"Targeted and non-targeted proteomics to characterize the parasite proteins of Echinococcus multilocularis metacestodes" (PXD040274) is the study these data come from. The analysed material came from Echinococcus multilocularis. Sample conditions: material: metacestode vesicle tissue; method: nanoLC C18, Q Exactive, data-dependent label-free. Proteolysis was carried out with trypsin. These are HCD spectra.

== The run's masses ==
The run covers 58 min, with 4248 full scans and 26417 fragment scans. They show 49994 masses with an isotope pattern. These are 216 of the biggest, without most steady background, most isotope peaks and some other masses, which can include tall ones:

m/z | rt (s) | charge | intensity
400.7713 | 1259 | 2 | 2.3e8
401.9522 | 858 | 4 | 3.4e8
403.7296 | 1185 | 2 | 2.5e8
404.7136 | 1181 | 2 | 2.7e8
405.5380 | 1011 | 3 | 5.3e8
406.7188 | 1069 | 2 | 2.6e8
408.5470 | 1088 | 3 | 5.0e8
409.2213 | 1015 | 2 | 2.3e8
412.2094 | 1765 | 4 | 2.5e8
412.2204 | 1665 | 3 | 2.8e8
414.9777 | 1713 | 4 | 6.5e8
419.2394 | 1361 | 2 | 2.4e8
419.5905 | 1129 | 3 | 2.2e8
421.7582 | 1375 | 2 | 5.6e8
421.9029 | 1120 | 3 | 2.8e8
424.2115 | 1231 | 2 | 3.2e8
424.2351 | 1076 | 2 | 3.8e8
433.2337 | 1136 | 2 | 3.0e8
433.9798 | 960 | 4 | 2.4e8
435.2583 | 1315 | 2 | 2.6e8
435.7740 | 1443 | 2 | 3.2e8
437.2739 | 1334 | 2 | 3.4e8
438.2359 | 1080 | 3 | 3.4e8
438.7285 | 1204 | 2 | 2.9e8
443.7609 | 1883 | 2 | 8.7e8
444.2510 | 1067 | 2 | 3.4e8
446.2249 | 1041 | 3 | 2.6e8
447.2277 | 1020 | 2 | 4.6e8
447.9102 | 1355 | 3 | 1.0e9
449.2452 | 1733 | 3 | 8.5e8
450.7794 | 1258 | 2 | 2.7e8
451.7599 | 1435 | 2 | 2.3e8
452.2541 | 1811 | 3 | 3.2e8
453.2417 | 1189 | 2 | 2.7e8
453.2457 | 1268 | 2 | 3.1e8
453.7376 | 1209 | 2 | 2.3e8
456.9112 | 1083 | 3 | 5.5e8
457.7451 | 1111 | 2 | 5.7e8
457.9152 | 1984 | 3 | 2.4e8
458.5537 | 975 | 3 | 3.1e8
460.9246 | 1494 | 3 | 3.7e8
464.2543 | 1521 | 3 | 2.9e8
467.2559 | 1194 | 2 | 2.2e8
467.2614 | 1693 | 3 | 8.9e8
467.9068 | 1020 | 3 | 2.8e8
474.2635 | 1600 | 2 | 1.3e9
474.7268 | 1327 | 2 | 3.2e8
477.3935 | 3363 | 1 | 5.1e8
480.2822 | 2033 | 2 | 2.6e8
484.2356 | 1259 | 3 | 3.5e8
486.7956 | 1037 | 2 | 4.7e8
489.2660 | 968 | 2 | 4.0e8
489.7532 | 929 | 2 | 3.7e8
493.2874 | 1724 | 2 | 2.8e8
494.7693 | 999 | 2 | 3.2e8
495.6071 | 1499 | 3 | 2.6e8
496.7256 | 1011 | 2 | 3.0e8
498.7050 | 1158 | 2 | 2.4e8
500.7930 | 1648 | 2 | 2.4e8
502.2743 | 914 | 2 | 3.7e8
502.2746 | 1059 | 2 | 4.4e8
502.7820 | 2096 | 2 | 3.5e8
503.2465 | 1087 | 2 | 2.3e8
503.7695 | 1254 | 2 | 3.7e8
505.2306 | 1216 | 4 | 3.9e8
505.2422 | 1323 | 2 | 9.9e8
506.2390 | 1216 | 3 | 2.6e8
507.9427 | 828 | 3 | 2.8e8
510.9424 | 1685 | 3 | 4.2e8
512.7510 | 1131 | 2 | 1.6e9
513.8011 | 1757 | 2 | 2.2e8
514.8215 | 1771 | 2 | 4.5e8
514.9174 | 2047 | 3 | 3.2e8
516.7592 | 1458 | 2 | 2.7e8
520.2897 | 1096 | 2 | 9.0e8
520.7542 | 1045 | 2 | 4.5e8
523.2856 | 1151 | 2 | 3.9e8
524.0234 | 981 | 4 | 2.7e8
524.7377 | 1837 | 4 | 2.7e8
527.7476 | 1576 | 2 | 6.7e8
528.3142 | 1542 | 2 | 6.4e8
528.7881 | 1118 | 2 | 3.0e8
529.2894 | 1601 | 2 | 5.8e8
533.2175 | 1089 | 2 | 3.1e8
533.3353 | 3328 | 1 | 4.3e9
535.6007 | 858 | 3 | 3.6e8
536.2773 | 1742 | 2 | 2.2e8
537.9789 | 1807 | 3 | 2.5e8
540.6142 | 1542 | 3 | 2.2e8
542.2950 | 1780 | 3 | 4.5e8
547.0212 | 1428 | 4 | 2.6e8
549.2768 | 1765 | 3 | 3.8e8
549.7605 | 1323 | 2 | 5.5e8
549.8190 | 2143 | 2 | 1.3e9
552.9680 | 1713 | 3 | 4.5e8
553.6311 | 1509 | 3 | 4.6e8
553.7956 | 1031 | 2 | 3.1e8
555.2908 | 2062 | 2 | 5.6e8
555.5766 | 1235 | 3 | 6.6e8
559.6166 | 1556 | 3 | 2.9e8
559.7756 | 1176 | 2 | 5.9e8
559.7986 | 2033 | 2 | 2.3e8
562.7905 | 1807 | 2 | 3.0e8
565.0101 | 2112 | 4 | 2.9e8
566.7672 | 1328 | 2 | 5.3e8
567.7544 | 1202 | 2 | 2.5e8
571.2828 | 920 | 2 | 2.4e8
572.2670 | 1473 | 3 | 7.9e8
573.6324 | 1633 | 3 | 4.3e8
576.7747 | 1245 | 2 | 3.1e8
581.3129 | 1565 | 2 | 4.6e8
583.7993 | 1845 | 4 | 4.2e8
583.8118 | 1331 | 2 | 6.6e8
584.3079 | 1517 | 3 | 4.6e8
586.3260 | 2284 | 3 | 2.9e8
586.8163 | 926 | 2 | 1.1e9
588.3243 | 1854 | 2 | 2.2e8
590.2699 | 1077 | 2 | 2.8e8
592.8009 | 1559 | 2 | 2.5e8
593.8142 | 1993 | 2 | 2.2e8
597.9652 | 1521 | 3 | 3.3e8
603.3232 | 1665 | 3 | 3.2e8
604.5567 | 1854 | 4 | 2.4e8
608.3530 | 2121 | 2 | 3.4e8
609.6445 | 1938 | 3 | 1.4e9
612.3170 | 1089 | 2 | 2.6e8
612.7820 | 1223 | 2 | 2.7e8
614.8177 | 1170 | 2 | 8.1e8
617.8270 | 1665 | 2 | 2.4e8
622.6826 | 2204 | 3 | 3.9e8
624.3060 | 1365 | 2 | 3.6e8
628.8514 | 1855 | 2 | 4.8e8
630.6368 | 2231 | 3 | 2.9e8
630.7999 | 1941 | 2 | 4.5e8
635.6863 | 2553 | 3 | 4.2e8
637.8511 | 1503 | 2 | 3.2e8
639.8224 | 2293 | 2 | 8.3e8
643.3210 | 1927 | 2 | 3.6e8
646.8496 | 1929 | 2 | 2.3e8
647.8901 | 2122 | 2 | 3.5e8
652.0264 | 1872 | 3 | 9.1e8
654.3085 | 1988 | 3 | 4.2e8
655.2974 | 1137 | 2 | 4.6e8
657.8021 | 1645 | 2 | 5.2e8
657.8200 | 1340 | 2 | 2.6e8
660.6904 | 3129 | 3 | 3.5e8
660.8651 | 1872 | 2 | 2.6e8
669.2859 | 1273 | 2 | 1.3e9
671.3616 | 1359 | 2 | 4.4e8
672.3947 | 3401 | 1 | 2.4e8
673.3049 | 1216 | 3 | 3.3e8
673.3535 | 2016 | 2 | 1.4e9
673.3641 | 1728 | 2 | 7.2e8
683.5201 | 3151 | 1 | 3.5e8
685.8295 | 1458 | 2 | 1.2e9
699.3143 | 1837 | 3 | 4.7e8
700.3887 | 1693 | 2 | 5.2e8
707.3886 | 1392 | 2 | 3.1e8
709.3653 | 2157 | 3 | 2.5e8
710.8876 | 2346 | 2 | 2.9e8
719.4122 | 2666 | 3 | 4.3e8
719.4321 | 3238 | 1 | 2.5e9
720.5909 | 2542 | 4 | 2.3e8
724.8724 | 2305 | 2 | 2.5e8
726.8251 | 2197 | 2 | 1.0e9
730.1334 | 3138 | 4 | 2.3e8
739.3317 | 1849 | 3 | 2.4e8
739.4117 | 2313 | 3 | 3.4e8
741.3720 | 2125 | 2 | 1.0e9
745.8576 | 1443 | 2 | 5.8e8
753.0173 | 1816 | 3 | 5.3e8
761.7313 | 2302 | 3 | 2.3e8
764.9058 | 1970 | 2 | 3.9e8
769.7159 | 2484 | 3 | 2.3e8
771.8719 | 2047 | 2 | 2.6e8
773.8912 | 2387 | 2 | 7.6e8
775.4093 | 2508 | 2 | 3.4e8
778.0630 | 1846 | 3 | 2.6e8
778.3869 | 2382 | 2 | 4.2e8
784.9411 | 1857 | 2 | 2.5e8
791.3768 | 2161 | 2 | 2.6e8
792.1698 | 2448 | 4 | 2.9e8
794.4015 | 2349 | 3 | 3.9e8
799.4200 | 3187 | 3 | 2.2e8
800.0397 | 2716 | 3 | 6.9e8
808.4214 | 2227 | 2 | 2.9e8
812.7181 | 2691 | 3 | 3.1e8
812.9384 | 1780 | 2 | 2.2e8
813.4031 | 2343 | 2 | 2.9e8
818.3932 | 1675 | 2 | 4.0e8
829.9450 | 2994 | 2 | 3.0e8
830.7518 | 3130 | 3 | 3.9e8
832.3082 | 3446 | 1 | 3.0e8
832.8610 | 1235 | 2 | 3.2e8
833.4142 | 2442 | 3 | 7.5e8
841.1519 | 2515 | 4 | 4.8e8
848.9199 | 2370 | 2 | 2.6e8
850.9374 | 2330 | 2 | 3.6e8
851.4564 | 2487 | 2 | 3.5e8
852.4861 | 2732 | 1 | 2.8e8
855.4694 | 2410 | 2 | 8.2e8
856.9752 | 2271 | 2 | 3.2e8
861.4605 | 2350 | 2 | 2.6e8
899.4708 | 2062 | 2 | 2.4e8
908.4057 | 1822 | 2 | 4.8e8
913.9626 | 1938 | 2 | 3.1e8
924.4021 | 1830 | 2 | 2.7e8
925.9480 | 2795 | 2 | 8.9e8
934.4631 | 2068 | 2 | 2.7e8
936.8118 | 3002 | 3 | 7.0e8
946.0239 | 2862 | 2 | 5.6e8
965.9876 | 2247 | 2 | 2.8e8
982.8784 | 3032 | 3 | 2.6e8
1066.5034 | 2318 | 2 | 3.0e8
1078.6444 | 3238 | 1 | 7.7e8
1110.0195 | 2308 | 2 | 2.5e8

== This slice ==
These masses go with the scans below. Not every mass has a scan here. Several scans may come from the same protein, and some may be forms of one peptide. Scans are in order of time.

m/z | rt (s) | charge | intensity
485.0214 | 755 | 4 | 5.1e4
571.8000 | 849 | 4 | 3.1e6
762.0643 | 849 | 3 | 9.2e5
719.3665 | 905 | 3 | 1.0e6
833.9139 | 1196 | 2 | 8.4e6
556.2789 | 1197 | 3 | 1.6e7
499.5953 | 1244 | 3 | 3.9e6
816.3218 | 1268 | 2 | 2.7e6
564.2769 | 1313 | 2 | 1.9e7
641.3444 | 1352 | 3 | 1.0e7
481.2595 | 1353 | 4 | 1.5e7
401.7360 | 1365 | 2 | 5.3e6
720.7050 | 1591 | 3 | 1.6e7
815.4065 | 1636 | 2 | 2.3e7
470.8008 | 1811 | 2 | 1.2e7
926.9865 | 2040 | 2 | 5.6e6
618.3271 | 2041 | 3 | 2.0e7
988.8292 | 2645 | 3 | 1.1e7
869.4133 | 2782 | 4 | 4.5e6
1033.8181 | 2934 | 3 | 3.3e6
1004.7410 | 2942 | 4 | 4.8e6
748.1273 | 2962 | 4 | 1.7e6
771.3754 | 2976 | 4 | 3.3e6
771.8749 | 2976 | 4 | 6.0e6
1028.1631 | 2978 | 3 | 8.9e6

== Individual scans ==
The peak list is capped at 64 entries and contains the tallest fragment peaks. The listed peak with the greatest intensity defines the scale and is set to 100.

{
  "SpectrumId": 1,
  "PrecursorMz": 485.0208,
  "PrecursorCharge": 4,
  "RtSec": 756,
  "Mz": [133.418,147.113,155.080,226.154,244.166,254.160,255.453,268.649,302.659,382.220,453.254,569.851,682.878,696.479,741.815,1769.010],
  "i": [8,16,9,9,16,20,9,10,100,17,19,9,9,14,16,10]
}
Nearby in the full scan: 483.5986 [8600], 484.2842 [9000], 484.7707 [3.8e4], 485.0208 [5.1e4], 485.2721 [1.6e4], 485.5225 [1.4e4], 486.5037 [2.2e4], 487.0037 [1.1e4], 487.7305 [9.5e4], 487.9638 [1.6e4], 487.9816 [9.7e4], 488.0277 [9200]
Explained peaks: y1 at 147.113; y2-H2O at 226.154; y2 at 244.166; b2 at 254.160; b5-H2O++ at 268.649; b3 at 382.220; b4 at 453.254; y11++ at 569.851; y13-H2O++ at 682.878; y6 at 696.479
Proposed sequence: RPQATEDGGEKAPVKKPK with an M+1 precursor
Confidence in the match: 90%
Protein: Large ribosomal subunit protein eL6 (EmuJ_000322250, A0A068XV25)

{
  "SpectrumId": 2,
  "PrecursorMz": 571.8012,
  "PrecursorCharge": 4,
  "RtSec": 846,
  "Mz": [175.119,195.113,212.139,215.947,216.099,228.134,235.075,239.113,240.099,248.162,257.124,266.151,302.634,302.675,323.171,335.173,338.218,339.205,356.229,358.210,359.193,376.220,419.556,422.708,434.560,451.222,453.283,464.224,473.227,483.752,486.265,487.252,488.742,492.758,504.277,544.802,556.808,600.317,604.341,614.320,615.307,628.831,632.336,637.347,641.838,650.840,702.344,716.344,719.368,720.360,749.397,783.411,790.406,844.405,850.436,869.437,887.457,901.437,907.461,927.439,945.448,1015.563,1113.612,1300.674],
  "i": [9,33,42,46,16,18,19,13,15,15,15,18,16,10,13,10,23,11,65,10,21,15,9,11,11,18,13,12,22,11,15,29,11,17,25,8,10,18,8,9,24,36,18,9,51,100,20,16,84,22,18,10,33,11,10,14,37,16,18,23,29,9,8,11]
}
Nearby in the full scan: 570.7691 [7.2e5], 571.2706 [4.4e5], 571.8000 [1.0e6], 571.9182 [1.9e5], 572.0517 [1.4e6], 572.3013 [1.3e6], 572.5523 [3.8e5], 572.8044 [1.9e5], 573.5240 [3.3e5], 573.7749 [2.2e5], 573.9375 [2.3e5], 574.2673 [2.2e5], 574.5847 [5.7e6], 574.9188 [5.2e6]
Explained peaks: internal PP at 195.113; internal SQ at 216.099; internal VQ at 228.134; y2 at 248.162; internal QQ at 257.124; internal PPA at 266.151; internal QPP at 323.171; b3-H2O at 338.218; b3-NH3 at 339.205; b3 at 356.229; y3-H2O at 358.210; y3-NH3 at 359.193; y3 at 376.220; b4 at 453.283; internal HQTP at 464.224; y9-H2O++ at 483.752; y4-H2O at 486.265; y4-NH3 at 487.252; y9++ at 492.758; y4 at 504.277; b10++ at 600.317; y5-H2O at 614.320; y5-NH3 at 615.307; y5 at 632.336; b11-H2O++ at 641.838; b11++ at 650.840; y6-NH3 at 702.344; internal PPQQQH at 716.344; y6 at 719.368; b14++ at 783.411; y7 at 790.406; y8 at 887.457; b11 at 1300.674
Proposed sequence: KVQPPQQQHQTPPASQQQTK
Confidence in the match: 99%
Protein: Hepatocyte growth factor-regulated tyrosine kinase substrate (A0A068Y9X2)

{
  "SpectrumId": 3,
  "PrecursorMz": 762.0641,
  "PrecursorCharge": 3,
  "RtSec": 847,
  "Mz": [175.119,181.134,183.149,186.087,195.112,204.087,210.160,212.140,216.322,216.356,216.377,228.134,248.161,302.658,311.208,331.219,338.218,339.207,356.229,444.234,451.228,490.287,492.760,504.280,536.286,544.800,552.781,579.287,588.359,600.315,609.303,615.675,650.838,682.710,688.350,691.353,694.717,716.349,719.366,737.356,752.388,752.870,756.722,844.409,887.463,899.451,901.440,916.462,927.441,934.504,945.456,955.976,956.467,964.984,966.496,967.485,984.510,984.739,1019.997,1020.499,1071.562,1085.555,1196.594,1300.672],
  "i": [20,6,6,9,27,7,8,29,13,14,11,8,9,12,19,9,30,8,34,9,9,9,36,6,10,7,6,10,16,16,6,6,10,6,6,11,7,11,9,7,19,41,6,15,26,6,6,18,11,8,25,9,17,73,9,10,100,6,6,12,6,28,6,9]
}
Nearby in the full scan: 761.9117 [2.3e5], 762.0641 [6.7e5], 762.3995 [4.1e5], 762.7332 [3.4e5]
Same neutral mass as scan 2, in a different charge state and at about the same time. Shared peaks include scan 2's b10++, b11, b11++, y2, y4, y6, y8 and y9++.
Explained peaks: internal PP at 195.112; b2-H2O at 210.160; internal VQ at 228.134; y2 at 248.161; b3-H2O at 338.218; b3-NH3 at 339.207; b3 at 356.229; y8++ at 444.234; internal QPPQ at 451.228; y9++ at 492.760; y4 at 504.280; b9++ at 536.286; internal PPQQQ at 579.287; b10++ at 600.315; internal PPASQQ at 609.303; b11++ at 650.838; internal PPQQQH at 716.349; y6 at 719.366; y8 at 887.463; y16++ at 916.462; b8 at 934.504; y17-H2O++ at 955.976; y17-NH3++ at 956.467; y17++ at 964.984; y9-H2O at 966.496; y9-NH3 at 967.485; y9 at 984.510; y18-H2O++ at 1019.997; y18-NH3++ at 1020.499; b9 at 1071.562; y10 at 1085.555; y11-NH3 at 1196.594; b11 at 1300.672
Proposed sequence: KVQPPQQQHQTPPASQQQTK
Confidence in the match: 99%
Protein: Hepatocyte growth factor-regulated tyrosine kinase substrate (A0A068Y9X2)

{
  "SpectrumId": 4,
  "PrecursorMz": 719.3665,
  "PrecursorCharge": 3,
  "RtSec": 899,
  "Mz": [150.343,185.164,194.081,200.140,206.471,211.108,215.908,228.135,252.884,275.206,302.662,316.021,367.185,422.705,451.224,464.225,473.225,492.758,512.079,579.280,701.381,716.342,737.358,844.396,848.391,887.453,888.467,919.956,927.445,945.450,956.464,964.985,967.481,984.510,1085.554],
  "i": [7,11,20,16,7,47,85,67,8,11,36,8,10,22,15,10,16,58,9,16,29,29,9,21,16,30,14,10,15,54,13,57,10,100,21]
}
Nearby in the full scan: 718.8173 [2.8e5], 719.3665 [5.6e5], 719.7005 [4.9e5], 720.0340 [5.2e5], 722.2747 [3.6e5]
Relative to scan 3, this peptide measures about 128.09 Da lighter. Shared peaks include scan 3's y8, y9, y9++, y10 and y17++. Moved by the same mass: scan 3's b3 to 228.135 (b2 here).
Explained peaks: a2 at 200.140; b2-NH3 at 211.108; b2 at 228.135; internal HQTP at 464.225; y9++ at 492.758; internal PPQQQH at 716.342; y8 at 887.453; y17-NH3++ at 956.464; y17++ at 964.985; y9-NH3 at 967.481; y9 at 984.510; y10 at 1085.554
Proposed sequence: VQPPQQQHQTPPASQQQTK
Confidence in the match: 60%
Protein: Hepatocyte growth factor-regulated tyrosine kinase substrate (A0A068Y9X2), if the peptide is right

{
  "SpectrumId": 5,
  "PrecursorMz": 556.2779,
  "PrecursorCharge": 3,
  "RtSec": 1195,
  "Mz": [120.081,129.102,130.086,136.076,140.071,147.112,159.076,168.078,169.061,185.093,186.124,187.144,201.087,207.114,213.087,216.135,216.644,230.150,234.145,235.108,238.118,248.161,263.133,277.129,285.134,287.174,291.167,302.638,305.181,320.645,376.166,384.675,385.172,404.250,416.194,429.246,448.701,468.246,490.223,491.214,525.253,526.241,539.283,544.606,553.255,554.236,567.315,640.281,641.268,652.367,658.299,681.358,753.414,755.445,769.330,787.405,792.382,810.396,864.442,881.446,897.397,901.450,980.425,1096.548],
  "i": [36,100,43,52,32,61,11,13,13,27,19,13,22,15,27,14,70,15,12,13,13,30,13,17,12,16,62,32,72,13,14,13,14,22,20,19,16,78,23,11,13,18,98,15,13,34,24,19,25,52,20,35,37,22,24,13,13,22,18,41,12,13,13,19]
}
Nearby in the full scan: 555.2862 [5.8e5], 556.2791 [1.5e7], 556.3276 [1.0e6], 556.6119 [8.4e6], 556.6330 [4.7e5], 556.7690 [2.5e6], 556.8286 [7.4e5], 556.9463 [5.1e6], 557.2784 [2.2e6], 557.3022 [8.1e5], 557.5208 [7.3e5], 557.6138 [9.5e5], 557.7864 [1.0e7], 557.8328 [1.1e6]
Explained peaks: immonium F at 120.081; y1-H2O at 129.102; y1-NH3 at 130.086; immonium Y at 136.076; y1 at 147.112; internal GT at 159.076; b2-H2O at 168.078; b2-NH3 at 169.061; internal AY-CO at 207.114; y2-H2O at 230.150; internal AY at 235.108; y2 at 248.161; b5-H2O++ at 277.129; internal FH at 285.134; y3-H2O at 287.174; y3 at 305.181; b6-H2O++ at 320.645; b7-H2O++ at 384.675; b7-NH3++ at 385.172; b4-H2O at 416.194; b8-H2O++ at 448.701; y4 at 468.246; y5 at 539.283; b5-H2O at 553.255; b5-NH3 at 554.236; b6-H2O at 640.281; b6-NH3 at 641.268; y6 at 652.367; b6 at 658.299; y7 at 753.414; b7-NH3 at 769.330; y8-NH3 at 864.442; b8-NH3 at 897.397; y10 at 1096.548
Proposed sequence: QGTFHSQQTLAYGTK
Confidence in the match: 99%
Protein: Succinate--CoA ligase [ADP/GDP-forming] subunit alpha, mitochondrial (EmuJ_001199000, A0A068XYV5)
Probable co-eluting peptide: ETAENYLGSK/2 at m/z 556.27, with y2 at 234.145; y3 at 291.167; y4 at 404.250; y5 at 567.315; y6 at 681.358; y7 at 810.396

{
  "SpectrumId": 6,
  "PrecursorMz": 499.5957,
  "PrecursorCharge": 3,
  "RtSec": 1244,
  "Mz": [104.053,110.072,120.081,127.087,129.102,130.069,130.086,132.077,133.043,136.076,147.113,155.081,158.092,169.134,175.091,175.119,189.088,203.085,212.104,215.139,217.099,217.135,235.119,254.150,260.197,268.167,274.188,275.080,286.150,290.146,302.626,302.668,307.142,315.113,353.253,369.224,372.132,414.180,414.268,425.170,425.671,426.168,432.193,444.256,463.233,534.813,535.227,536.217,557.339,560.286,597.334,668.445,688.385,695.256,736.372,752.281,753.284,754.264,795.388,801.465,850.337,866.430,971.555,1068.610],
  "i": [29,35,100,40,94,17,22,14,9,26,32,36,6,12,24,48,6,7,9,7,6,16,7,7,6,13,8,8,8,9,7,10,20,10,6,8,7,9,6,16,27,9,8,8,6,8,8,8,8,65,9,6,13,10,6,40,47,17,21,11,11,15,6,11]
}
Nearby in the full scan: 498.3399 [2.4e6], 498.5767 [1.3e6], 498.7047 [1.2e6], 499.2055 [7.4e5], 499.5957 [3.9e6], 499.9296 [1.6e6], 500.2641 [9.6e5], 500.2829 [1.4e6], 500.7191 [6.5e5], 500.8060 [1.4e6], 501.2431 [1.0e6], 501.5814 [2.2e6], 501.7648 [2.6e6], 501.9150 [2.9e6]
Explained peaks: a2 at 127.087; y1-H2O at 129.102; y1-NH3 at 130.086; immonium C(cam) at 133.043; y1 at 147.113; b2 at 155.081; internal PGV at 254.150; internal PGI at 268.167; y2 at 307.142; internal C[+57.0215]PG at 315.113; internal PNC[+57.0215] at 372.132; internal PGVC[+57.0215] at 414.180; y4 at 463.233; y10++ at 534.813; y5 at 560.286; y6 at 688.385; y7 at 801.465; y9 at 971.555; y10 at 1068.610
Proposed sequence: GPNC[+57.0215]PGIIKPGVC[+57.0215]K
Confidence in the match: 99%
Protein: Succinate--CoA ligase [ADP/GDP-forming] subunit alpha, mitochondrial (EmuJ_001199000, A0A068XYV5)

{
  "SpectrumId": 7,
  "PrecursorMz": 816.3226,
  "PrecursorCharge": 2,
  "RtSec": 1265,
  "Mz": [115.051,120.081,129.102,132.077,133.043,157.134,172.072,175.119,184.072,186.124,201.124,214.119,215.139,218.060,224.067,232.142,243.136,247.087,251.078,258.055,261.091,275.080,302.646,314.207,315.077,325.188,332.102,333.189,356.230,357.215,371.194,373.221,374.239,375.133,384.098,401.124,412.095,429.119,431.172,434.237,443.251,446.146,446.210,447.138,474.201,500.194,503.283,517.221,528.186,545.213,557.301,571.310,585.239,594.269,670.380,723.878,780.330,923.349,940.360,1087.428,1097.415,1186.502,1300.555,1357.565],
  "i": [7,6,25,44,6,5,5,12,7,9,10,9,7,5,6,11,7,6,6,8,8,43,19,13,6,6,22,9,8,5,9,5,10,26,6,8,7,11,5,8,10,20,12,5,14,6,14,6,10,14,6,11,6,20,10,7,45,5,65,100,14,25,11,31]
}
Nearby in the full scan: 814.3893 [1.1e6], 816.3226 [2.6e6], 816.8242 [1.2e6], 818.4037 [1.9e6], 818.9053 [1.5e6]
Explained peaks: immonium F at 120.081; immonium C(cam) at 133.043; internal GN at 172.072; y1 at 175.119; internal NV-CO at 186.124; internal NV at 214.119; internal C[+57.0215]G at 218.060; y2 at 232.142; a2 at 247.087; b2-NH3 at 258.055; b2 at 275.080; b3-NH3 at 315.077; b3 at 332.102; y3 at 333.189; b4-NH3 at 429.119; internal C[+57.0215]GNV at 431.172; y4 at 434.237; b4 at 446.146; a5 at 517.221; b5-NH3 at 528.186; b5 at 545.213; y10-NH3++ at 585.239; y5 at 594.269; y7 at 780.330; y8 at 940.360; y9 at 1087.428; y10 at 1186.502; y11 at 1300.555; y12 at 1357.565
Proposed sequence: NC[+57.0215]GNVFC[+57.0215]GEC[+57.0215]TTGR
Confidence in the match: 99%
Protein: Hepatocyte growth factor-regulated tyrosine kinase substrate (A0A068Y9X2)

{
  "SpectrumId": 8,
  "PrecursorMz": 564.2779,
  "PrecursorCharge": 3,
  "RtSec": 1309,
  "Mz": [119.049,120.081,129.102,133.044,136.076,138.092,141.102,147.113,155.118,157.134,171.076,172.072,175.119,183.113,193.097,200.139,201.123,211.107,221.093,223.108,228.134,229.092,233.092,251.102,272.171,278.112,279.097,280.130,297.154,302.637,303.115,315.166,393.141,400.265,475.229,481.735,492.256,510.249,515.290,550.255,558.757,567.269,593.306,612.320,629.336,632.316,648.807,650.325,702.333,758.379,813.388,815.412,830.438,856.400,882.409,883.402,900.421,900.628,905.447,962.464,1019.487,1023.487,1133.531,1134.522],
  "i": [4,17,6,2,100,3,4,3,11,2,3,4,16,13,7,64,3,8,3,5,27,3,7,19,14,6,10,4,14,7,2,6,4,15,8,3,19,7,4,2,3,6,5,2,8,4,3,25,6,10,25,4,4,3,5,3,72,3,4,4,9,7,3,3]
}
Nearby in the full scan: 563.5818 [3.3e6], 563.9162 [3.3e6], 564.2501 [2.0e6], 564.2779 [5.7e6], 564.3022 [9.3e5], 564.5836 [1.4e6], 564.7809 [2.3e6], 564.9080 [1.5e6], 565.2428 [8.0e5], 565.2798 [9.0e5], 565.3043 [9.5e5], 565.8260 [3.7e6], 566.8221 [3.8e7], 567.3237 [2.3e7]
Explained peaks: nothing assigned
Proposed sequence: none found
Part of the spectrum fits: GGYDYNGGFENDKPR/3 at m/z 563.58, with y1 at 175.119; y2 at 272.171; b3 at 278.112; b4 at 393.141; y3 at 400.265; y4 at 515.290; y5 at 629.336; y6 at 758.379; y7 at 905.447; y8 at 962.464; y9 at 1019.487; y10 at 1133.531

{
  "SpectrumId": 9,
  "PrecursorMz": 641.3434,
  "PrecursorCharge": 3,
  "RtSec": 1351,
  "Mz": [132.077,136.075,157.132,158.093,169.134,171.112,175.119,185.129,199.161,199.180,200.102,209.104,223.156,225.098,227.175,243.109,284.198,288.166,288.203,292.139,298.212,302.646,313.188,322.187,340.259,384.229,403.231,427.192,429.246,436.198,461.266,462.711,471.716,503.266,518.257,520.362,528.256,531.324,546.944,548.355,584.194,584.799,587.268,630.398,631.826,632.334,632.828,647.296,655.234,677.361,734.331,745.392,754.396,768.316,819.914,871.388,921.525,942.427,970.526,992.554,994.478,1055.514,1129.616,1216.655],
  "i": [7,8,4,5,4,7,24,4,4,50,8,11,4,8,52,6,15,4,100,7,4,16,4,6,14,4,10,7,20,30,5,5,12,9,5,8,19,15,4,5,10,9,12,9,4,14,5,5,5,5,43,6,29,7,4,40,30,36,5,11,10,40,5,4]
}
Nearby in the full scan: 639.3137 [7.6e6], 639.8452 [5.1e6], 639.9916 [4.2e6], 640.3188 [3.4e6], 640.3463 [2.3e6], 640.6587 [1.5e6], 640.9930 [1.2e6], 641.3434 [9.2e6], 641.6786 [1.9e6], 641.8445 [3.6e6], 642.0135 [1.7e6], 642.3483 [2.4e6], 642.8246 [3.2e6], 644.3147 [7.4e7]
Explained peaks: y1-NH3 at 158.093; b2 at 171.112; y1 at 175.119; b3 at 284.198; internal PGH at 292.139; y7++ at 384.229; y9++ at 461.266; y5 at 531.324; y16+++ at 546.944; internal PGHSHA at 587.268; y6 at 630.398; y13++ at 677.361; y15-H2O++ at 745.392; y15++ at 754.396; y16++ at 819.914; y9 at 921.525; y10 at 992.554; y11 at 1129.616; y12 at 1216.655
Proposed sequence: IGIMPGHSHAPGHVGIVSR
Confidence in the match: 99%
Protein: Succinate--CoA ligase [ADP/GDP-forming] subunit alpha, mitochondrial (EmuJ_001199000, A0A068XYV5)

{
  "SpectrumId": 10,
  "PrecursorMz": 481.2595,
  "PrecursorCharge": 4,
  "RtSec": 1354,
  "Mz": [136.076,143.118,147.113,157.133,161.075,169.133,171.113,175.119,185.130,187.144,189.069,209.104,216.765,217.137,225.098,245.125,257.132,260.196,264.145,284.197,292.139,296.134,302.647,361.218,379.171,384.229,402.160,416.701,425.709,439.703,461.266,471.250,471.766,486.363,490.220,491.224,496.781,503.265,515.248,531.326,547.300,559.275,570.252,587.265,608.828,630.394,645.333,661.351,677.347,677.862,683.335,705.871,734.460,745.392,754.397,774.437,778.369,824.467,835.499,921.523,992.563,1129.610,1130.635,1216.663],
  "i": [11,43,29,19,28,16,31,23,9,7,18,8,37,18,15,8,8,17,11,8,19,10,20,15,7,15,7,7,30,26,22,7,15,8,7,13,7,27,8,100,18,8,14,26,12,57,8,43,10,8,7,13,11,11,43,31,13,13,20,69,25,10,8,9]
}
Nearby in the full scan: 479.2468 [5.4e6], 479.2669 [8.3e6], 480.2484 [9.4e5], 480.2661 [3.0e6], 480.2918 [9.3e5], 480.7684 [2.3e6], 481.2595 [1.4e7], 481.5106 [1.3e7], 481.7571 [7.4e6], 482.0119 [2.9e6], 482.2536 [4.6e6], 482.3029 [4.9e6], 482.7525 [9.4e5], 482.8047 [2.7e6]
Same neutral mass as scan 9, at another charge and at about the same time. Recurring here: scan 9's y6, y7++, y9, y9++, y10, y11, y12 and y15++.
Explained peaks: a2 at 143.118; b2 at 171.113; y1 at 175.119; internal HA at 209.104; internal HS at 225.098; y2-NH3 at 245.125; b3 at 284.197; internal PGH at 292.139; internal SHA at 296.134; y3 at 361.218; internal PGHS at 379.171; y7++ at 384.229; y9++ at 461.266; y10++ at 496.781; y15+++ at 503.265; y5 at 531.326; internal PGHSHA at 587.265; y12++ at 608.828; y6 at 630.394; y14++ at 705.871; y15-H2O++ at 745.392; y15++ at 754.397; y8 at 824.467; y9 at 921.523; y10 at 992.563; y11 at 1129.610; y12 at 1216.663
Proposed sequence: IGIMPGHSHAPGHVGIVSR
Confidence in the match: 99%
Protein: Succinate--CoA ligase [ADP/GDP-forming] subunit alpha, mitochondrial (EmuJ_001199000, A0A068XYV5)

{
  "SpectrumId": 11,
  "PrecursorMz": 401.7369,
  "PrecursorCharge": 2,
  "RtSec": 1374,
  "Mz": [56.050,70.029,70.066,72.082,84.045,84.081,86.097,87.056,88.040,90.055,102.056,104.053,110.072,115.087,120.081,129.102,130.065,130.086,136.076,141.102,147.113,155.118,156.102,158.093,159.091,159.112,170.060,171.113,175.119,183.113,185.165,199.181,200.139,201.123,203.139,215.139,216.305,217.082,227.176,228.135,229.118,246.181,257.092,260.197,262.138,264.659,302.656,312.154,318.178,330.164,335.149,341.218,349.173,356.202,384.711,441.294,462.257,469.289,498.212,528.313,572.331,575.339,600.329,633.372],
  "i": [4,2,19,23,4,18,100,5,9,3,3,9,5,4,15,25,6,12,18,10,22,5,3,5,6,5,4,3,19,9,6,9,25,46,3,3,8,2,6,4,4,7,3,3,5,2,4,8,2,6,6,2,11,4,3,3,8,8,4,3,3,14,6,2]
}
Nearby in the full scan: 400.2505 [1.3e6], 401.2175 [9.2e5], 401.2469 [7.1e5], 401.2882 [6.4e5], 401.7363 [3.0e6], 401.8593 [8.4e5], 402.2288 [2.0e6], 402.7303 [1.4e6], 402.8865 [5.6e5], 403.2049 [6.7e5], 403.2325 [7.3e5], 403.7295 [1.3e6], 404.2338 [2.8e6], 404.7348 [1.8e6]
Explained peaks: immonium K-NH3 at 84.081; immonium L/I at 86.097; a1 at 87.056; immonium D at 88.040; y1-H2O at 129.102; y1-NH3 at 130.086; y1 at 147.113; a2 at 200.139; b2 at 228.135; y2 at 262.138; b3 at 341.218; y3 at 349.173; y4 at 462.257; y5 at 575.339
Proposed sequence: NLLLSDK
Confidence in the match: 75%
Competing matches: NILLSDK 25%
I/L variants: identical fragment masses.
Protein: Succinate--CoA ligase [ADP/GDP-forming] subunit alpha, mitochondrial (EmuJ_001199000, A0A068XYV5)

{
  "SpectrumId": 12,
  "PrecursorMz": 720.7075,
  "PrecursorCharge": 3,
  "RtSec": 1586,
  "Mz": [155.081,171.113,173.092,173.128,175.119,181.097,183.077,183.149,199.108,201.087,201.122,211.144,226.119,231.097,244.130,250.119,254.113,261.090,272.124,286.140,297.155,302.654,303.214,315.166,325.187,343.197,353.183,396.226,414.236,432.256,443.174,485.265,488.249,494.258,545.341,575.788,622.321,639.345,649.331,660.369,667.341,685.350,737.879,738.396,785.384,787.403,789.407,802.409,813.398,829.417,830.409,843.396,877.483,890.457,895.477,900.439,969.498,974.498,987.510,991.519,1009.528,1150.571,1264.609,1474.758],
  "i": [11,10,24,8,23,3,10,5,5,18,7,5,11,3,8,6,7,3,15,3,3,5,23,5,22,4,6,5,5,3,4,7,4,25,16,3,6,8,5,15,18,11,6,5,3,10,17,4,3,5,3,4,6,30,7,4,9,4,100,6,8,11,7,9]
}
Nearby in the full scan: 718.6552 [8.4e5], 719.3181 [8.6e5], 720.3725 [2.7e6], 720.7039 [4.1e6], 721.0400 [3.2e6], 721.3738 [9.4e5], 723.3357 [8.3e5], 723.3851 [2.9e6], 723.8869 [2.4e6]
Explained peaks: internal AV at 171.113; a2 at 173.092; y1 at 175.119; internal PT-H2O at 181.097; b2-H2O at 183.077; internal PL-CO at 183.149; internal PT at 199.108; b2 at 201.087; internal PL at 211.144; internal TE at 231.097; a3 at 244.130; b3-H2O at 254.113; b3 at 272.124; internal AVD at 286.140; y2 at 303.214; internal DKA at 315.166; internal PLN at 325.187; internal VDK at 343.197; b4-H2O at 353.183; internal APLN at 396.226; internal AVDK at 414.236; y3 at 432.256; internal PTED at 443.174; internal PLNY at 488.249; y8++ at 494.258; y4 at 545.341; y9++ at 575.788; y5 at 660.369; b7-H2O at 667.341; b7 at 685.350; y12++ at 737.879; y6 at 789.407; b9-H2O at 877.483; y7 at 890.457; y8-H2O at 969.498; y8 at 987.510; b10-H2O at 991.519; b10 at 1009.528; y9 at 1150.571; y10 at 1264.609; y12 at 1474.758
Proposed sequence: EAAVDKAPLNYPTEDLEKR with an M+1 precursor
Confidence in the match: 90%
Protein: Hydroxymethylglutaryl-CoA synthase (EmuJ_000283100, A0A068XUR4)

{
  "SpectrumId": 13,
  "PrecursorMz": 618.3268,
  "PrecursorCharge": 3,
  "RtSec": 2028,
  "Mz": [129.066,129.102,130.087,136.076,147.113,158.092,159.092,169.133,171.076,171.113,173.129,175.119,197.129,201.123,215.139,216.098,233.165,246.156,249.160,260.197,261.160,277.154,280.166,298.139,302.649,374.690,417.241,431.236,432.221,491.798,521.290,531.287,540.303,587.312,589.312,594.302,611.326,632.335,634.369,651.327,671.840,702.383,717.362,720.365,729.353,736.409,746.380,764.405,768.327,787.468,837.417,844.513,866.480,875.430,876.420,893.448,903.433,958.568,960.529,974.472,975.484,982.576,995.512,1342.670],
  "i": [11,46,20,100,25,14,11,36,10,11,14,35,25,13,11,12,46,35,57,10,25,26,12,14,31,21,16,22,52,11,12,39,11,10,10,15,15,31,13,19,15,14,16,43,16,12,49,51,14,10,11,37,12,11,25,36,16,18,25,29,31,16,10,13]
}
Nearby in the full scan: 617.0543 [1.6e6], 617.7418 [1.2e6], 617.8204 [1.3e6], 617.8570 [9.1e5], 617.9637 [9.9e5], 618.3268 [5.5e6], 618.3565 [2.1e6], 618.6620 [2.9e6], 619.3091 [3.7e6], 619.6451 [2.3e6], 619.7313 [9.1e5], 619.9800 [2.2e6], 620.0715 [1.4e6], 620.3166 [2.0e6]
Explained peaks: y1-NH3 at 158.092; y1 at 175.119; y2 at 246.156; b9++ at 431.236; y4 at 432.221; y5 at 531.287; b6 at 594.302; b12++ at 611.326; y6 at 632.335; b7 at 651.327; b14-H2O++ at 702.383; y7-NH3 at 729.353; a8 at 736.409; y7 at 746.380; b8 at 764.405; y8-H2O at 875.430; y8-NH3 at 876.420; y8 at 893.448; b10 at 960.529; y9-NH3 at 975.484
Proposed sequence: GGQTHLGLPVFNTVGEAR
Confidence in the match: 99%
Protein: Succinate--CoA ligase [ADP/GDP-forming] subunit alpha, mitochondrial (EmuJ_001199000, A0A068XYV5)

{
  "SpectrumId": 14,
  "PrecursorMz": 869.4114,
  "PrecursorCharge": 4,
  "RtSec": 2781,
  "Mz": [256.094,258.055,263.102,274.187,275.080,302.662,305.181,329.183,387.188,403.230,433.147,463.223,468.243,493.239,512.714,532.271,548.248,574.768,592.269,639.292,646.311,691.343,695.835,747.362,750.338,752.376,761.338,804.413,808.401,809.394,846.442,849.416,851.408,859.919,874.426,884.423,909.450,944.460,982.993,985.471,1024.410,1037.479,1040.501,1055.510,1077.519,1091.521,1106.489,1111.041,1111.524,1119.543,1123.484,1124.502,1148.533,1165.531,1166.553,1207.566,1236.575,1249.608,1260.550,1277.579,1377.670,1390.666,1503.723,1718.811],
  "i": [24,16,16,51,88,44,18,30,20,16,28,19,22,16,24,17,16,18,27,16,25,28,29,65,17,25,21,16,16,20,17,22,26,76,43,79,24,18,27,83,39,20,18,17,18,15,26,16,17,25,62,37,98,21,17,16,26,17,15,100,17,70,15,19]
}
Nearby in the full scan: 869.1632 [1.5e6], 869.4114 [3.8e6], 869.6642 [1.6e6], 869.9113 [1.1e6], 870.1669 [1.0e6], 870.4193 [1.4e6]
Explained peaks: b2-NH3 at 258.055; internal DF at 263.102; y2 at 274.187; b2 at 275.080; internal TNL at 329.183; internal LGTD at 387.188; y3 at 403.230; b4 at 433.147; y8++ at 493.239; b9++ at 512.714; y4 at 532.271; y9++ at 574.768; internal PIHDE at 592.269; y10++ at 639.292; y5 at 646.311; internal PIHDEV at 691.343; y11++ at 695.835; y6 at 747.362; y12++ at 752.376; y13++ at 809.394; y14-NH3++ at 851.408; y14++ at 859.919; y7 at 884.423; y15++ at 909.450; y24+++ at 944.460; y16++ at 982.993; y8 at 985.471; b9 at 1024.410; y17++ at 1040.501; y19-NH3++ at 1111.041; y19++ at 1119.543; b10 at 1123.484; y9 at 1148.533; b11 at 1236.575; y10-NH3 at 1260.550; y10 at 1277.579; y11 at 1390.666; y12 at 1503.723; y14 at 1718.811
Proposed sequence: NC[+57.0215]GTPIHDEVLGTDFVTNLLEYTHTNEEVR with an M+1 precursor
Confidence in the match: 99%
Protein: Hepatocyte growth factor-regulated tyrosine kinase substrate (A0A068Y9X2)

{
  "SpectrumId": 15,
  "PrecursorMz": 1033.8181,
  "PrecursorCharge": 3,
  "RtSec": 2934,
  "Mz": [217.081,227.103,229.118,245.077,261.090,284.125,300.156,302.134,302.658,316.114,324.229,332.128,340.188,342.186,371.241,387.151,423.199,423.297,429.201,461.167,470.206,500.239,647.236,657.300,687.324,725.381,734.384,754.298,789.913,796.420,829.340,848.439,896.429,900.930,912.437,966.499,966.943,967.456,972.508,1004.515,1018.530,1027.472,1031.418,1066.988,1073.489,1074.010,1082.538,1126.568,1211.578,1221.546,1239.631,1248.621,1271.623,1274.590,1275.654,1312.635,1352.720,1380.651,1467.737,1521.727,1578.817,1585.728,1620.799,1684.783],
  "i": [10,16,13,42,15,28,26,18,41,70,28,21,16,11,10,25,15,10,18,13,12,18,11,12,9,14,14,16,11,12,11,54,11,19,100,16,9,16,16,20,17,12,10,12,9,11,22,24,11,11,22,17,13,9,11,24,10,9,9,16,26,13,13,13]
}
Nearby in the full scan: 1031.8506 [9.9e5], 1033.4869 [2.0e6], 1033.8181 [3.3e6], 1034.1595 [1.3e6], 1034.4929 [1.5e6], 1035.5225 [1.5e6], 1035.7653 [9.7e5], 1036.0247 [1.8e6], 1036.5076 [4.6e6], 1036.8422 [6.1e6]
Explained peaks: b3 at 300.156; internal DEA at 316.114; internal PLI at 324.229; internal EAM at 332.128; internal MPL at 342.186; y3-CH4SO at 371.241; internal PLIV at 423.297; b4 at 429.201; internal EAME at 461.167; b5 at 500.239; y5 at 687.324; y7-CH4SO at 848.439; y7 at 912.437; y17++ at 1004.515; prec-H2O+++ at 1027.472; y9 at 1082.538; y10 at 1211.578; y11 at 1312.635; y13 at 1585.728; y14 at 1684.783
Proposed sequence: AIDEAMEAEMPLIVC[+57.0215]ITEGIPQHDM[+15.9949]IR with an M+1 precursor
Confidence in the match: 90%
Protein: Succinate--CoA ligase [ADP/GDP-forming] subunit alpha, mitochondrial (EmuJ_001199000, A0A068XYV5)

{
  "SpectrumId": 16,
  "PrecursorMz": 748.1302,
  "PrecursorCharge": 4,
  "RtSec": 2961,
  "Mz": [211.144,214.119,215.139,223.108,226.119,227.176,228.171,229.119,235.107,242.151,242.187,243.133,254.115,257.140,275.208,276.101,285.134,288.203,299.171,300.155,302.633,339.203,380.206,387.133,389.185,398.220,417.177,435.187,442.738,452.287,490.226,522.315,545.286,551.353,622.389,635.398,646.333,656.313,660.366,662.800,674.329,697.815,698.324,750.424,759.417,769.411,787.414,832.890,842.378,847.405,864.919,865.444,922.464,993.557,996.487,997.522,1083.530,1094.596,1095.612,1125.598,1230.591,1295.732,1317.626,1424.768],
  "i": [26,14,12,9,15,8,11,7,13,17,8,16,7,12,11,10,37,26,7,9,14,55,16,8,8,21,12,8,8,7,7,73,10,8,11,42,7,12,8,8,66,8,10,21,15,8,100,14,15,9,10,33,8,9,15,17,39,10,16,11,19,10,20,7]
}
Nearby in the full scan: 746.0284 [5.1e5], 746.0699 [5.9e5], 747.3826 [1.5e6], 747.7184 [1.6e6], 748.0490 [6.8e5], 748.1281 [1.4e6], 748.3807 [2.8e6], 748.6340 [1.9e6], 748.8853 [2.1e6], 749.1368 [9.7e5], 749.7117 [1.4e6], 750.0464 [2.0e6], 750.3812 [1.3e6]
Explained peaks: internal IP at 211.144; internal EI-CO at 215.139; internal DL at 229.119; internal SF at 235.107; internal LQ at 242.151; internal EI at 243.133; a2 at 257.140; b2 at 285.134; y2 at 288.203; internal PLQ at 339.203; b3-H2O at 380.206; b3 at 398.220; internal SPSY at 435.187; b7++ at 442.738; internal IPLQ at 452.287; y4 at 522.315; b4 at 545.286; y5 at 635.398; a5 at 646.333; b5-H2O at 656.313; b5 at 674.329; y6 at 750.424; a6 at 759.417; b6-H2O at 769.411; b6 at 787.414; y14++ at 832.890; y7 at 865.444; y8 at 996.487; y9 at 1083.530; b9 at 1125.598; y10 at 1230.591; y11 at 1317.626
Proposed sequence: HFIFEIPLQLSPSYSFSMDDLPHLR
Confidence in the match: 99%
Protein: Sestrin 1 (EmuJ_000065100, A0A087VXB0)

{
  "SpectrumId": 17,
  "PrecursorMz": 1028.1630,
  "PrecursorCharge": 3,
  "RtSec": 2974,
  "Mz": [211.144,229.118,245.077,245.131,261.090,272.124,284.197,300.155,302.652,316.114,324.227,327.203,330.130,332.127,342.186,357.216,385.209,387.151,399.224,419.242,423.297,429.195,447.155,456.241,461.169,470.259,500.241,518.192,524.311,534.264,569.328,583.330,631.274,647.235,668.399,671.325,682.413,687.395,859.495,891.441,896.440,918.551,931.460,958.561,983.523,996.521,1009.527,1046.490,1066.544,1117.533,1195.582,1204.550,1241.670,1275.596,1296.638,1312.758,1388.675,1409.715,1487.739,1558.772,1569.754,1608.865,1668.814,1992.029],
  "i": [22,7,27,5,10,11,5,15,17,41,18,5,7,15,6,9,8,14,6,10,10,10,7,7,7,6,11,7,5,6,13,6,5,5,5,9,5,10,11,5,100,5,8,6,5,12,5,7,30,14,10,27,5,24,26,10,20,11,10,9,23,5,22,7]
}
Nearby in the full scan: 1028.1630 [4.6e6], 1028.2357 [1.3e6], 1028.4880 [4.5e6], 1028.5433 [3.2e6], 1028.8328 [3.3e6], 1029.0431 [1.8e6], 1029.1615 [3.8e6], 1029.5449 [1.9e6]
Explained peaks: b3 at 300.155; internal DEA at 316.114; internal PLI at 324.227; internal EAE at 330.130; internal EAM at 332.127; internal MPL at 342.186; y3 at 419.242; internal PLIV at 423.297; b4 at 429.195; internal DEAM at 447.155; internal EAME at 461.169; b5 at 500.241; y4 at 534.264; internal PLIVC[+57.0215] at 583.330; b6 at 631.274; y5 at 671.325; y15++ at 891.441; y7 at 896.440; y17++ at 996.521; y8 at 1009.527; y9 at 1066.544; y10 at 1195.582; y11 at 1296.638; y12 at 1409.715; y13 at 1569.754; y14 at 1668.814; y17 at 1992.029
Proposed sequence: AIDEAMEAEMPLIVC[+57.0215]ITEGIPQHDMIR
Confidence in the match: 99%
Protein: Succinate--CoA ligase [ADP/GDP-forming] subunit alpha, mitochondrial (EmuJ_001199000, A0A068XYV5)

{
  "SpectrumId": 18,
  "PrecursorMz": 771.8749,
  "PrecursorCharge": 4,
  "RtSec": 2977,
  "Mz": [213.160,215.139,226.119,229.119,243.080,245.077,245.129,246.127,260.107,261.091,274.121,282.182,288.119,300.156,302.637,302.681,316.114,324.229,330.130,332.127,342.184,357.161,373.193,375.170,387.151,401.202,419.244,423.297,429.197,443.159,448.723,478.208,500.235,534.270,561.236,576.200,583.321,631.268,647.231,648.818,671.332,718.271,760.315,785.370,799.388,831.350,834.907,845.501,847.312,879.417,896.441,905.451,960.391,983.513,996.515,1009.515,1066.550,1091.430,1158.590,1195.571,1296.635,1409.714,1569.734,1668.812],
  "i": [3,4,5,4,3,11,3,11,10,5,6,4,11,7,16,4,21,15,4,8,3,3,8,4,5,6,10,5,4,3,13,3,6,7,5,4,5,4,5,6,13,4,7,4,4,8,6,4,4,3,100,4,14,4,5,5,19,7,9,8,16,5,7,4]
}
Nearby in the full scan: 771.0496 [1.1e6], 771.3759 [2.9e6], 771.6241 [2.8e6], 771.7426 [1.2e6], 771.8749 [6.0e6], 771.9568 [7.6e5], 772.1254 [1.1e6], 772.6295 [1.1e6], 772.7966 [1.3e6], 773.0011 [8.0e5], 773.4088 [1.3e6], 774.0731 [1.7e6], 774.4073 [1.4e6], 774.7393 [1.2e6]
Explained peaks: internal IV at 213.160; internal IT at 215.139; internal PQ at 226.119; internal ID at 229.119; internal ME-H2O at 243.080; internal DE at 245.077; internal MI at 245.129; internal C[+57.0215]I-CO at 246.127; internal VC[+57.0215] at 260.107; internal ME at 261.091; internal C[+57.0215]I at 274.121; internal TEG at 288.119; b3 at 300.156; internal DEA at 316.114; internal PLI at 324.229; internal EAE at 330.130; internal EAM at 332.127; internal MPL at 342.184; internal C[+57.0215]IT at 375.170; a4 at 401.202; y3 at 419.244; internal PLIV at 423.297; b4 at 429.197; y7++ at 448.723; b5 at 500.235; y4 at 534.270; internal PLIVC[+57.0215] at 583.321; b6 at 631.268; y11++ at 648.818; y5 at 671.332; b7 at 760.315; y13++ at 785.370; y6 at 799.388; b8 at 831.350; y14++ at 834.907; y7-NH3 at 879.417; y7 at 896.441; b9 at 960.391; y17++ at 996.515; y8 at 1009.515; y9 at 1066.550; b10 at 1091.430; y10 at 1195.571; y11 at 1296.635; y12 at 1409.714; y13 at 1569.734; y14 at 1668.812
Proposed sequence: AIDEAMEAEMPLIVC[+57.0215]ITEGIPQHDMIR with an M+2 precursor
Confidence in the match: 99%
Protein: Succinate--CoA ligase [ADP/GDP-forming] subunit alpha, mitochondrial (EmuJ_001199000, A0A068XYV5)

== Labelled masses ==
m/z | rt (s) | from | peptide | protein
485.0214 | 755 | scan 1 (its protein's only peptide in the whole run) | RPQATEDGGEKAPVKKPK with an M+1 precursor | Large ribosomal subunit protein eL6 (A0A068XV25) (rests on one peptide)
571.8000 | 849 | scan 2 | KVQPPQQQHQTPPASQQQTK | Hepatocyte growth factor-regulated tyrosine kinase substrate (A0A068Y9X2)
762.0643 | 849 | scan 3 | KVQPPQQQHQTPPASQQQTK | Hepatocyte growth factor-regulated tyrosine kinase substrate (A0A068Y9X2)
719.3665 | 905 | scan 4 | VQPPQQQHQTPPASQQQTK (uncertain) | Hepatocyte growth factor-regulated tyrosine kinase substrate (A0A068Y9X2), if the peptide is right
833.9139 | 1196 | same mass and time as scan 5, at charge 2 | QGTFHSQQTLAYGTK | Succinate--CoA ligase [ADP/GDP-forming] subunit alpha, mitochondrial (A0A068XYV5)
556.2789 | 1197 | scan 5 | QGTFHSQQTLAYGTK | Succinate--CoA ligase [ADP/GDP-forming] subunit alpha, mitochondrial (A0A068XYV5)
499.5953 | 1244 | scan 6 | GPNC[+57.0215]PGIIKPGVC[+57.0215]K | Succinate--CoA ligase [ADP/GDP-forming] subunit alpha, mitochondrial (A0A068XYV5)
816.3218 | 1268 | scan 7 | NC[+57.0215]GNVFC[+57.0215]GEC[+57.0215]TTGR | Hepatocyte growth factor-regulated tyrosine kinase substrate (A0A068Y9X2)
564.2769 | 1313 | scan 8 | unassigned | -
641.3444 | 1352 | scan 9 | IGIMPGHSHAPGHVGIVSR | Succinate--CoA ligase [ADP/GDP-forming] subunit alpha, mitochondrial (A0A068XYV5)
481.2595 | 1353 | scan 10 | IGIMPGHSHAPGHVGIVSR | Succinate--CoA ligase [ADP/GDP-forming] subunit alpha, mitochondrial (A0A068XYV5)
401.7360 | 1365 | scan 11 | NLLLSDK (I or L uncertain) | Succinate--CoA ligase [ADP/GDP-forming] subunit alpha, mitochondrial (A0A068XYV5)
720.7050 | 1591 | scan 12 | EAAVDKAPLNYPTEDLEKR with an M+1 precursor | Hydroxymethylglutaryl-CoA synthase (A0A068XUR4)
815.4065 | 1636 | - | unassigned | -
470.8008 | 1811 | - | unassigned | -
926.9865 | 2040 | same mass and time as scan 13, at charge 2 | GGQTHLGLPVFNTVGEAR | Succinate--CoA ligase [ADP/GDP-forming] subunit alpha, mitochondrial (A0A068XYV5)
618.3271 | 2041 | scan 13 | GGQTHLGLPVFNTVGEAR | Succinate--CoA ligase [ADP/GDP-forming] subunit alpha, mitochondrial (A0A068XYV5)
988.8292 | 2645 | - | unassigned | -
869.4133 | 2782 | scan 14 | NC[+57.0215]GTPIHDEVLGTDFVTNLLEYTHTNEEVR with an M+1 precursor | Hepatocyte growth factor-regulated tyrosine kinase substrate (A0A068Y9X2)
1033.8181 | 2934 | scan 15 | AIDEAMEAEMPLIVC[+57.0215]ITEGIPQHDM[+15.9949]IR with an M+1 precursor | Succinate--CoA ligase [ADP/GDP-forming] subunit alpha, mitochondrial (A0A068XYV5)
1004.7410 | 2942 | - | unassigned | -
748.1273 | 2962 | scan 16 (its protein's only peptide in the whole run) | HFIFEIPLQLSPSYSFSMDDLPHLR | Sestrin 1 (A0A087VXB0) (rests on one peptide)
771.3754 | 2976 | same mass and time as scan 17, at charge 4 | AIDEAMEAEMPLIVC[+57.0215]ITEGIPQHDMIR | Succinate--CoA ligase [ADP/GDP-forming] subunit alpha, mitochondrial (A0A068XYV5)
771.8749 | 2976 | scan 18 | AIDEAMEAEMPLIVC[+57.0215]ITEGIPQHDMIR with an M+2 precursor | Succinate--CoA ligase [ADP/GDP-forming] subunit alpha, mitochondrial (A0A068XYV5)
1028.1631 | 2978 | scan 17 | AIDEAMEAEMPLIVC[+57.0215]ITEGIPQHDMIR | Succinate--CoA ligase [ADP/GDP-forming] subunit alpha, mitochondrial (A0A068XYV5)

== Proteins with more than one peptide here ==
- Scans 2, 3, 7 and 14: 3 peptides of Hepatocyte growth factor-regulated tyrosine kinase substrate (A0A068Y9X2). These scans cover residues 73-102, 181-194 and 287-306 of its 720 residues. Scan 4 may belong here too.
- Scans 5, 6, 9, 10, 11, 13, 15, 17 and 18: 6 peptides of Succinate--CoA ligase [ADP/GDP-forming] subunit alpha, mitochondrial (EmuJ_001199000, A0A068XYV5). These scans cover residues 28-34, 46-60, 70-87, 107-133 and 148-180 of its 356 residues.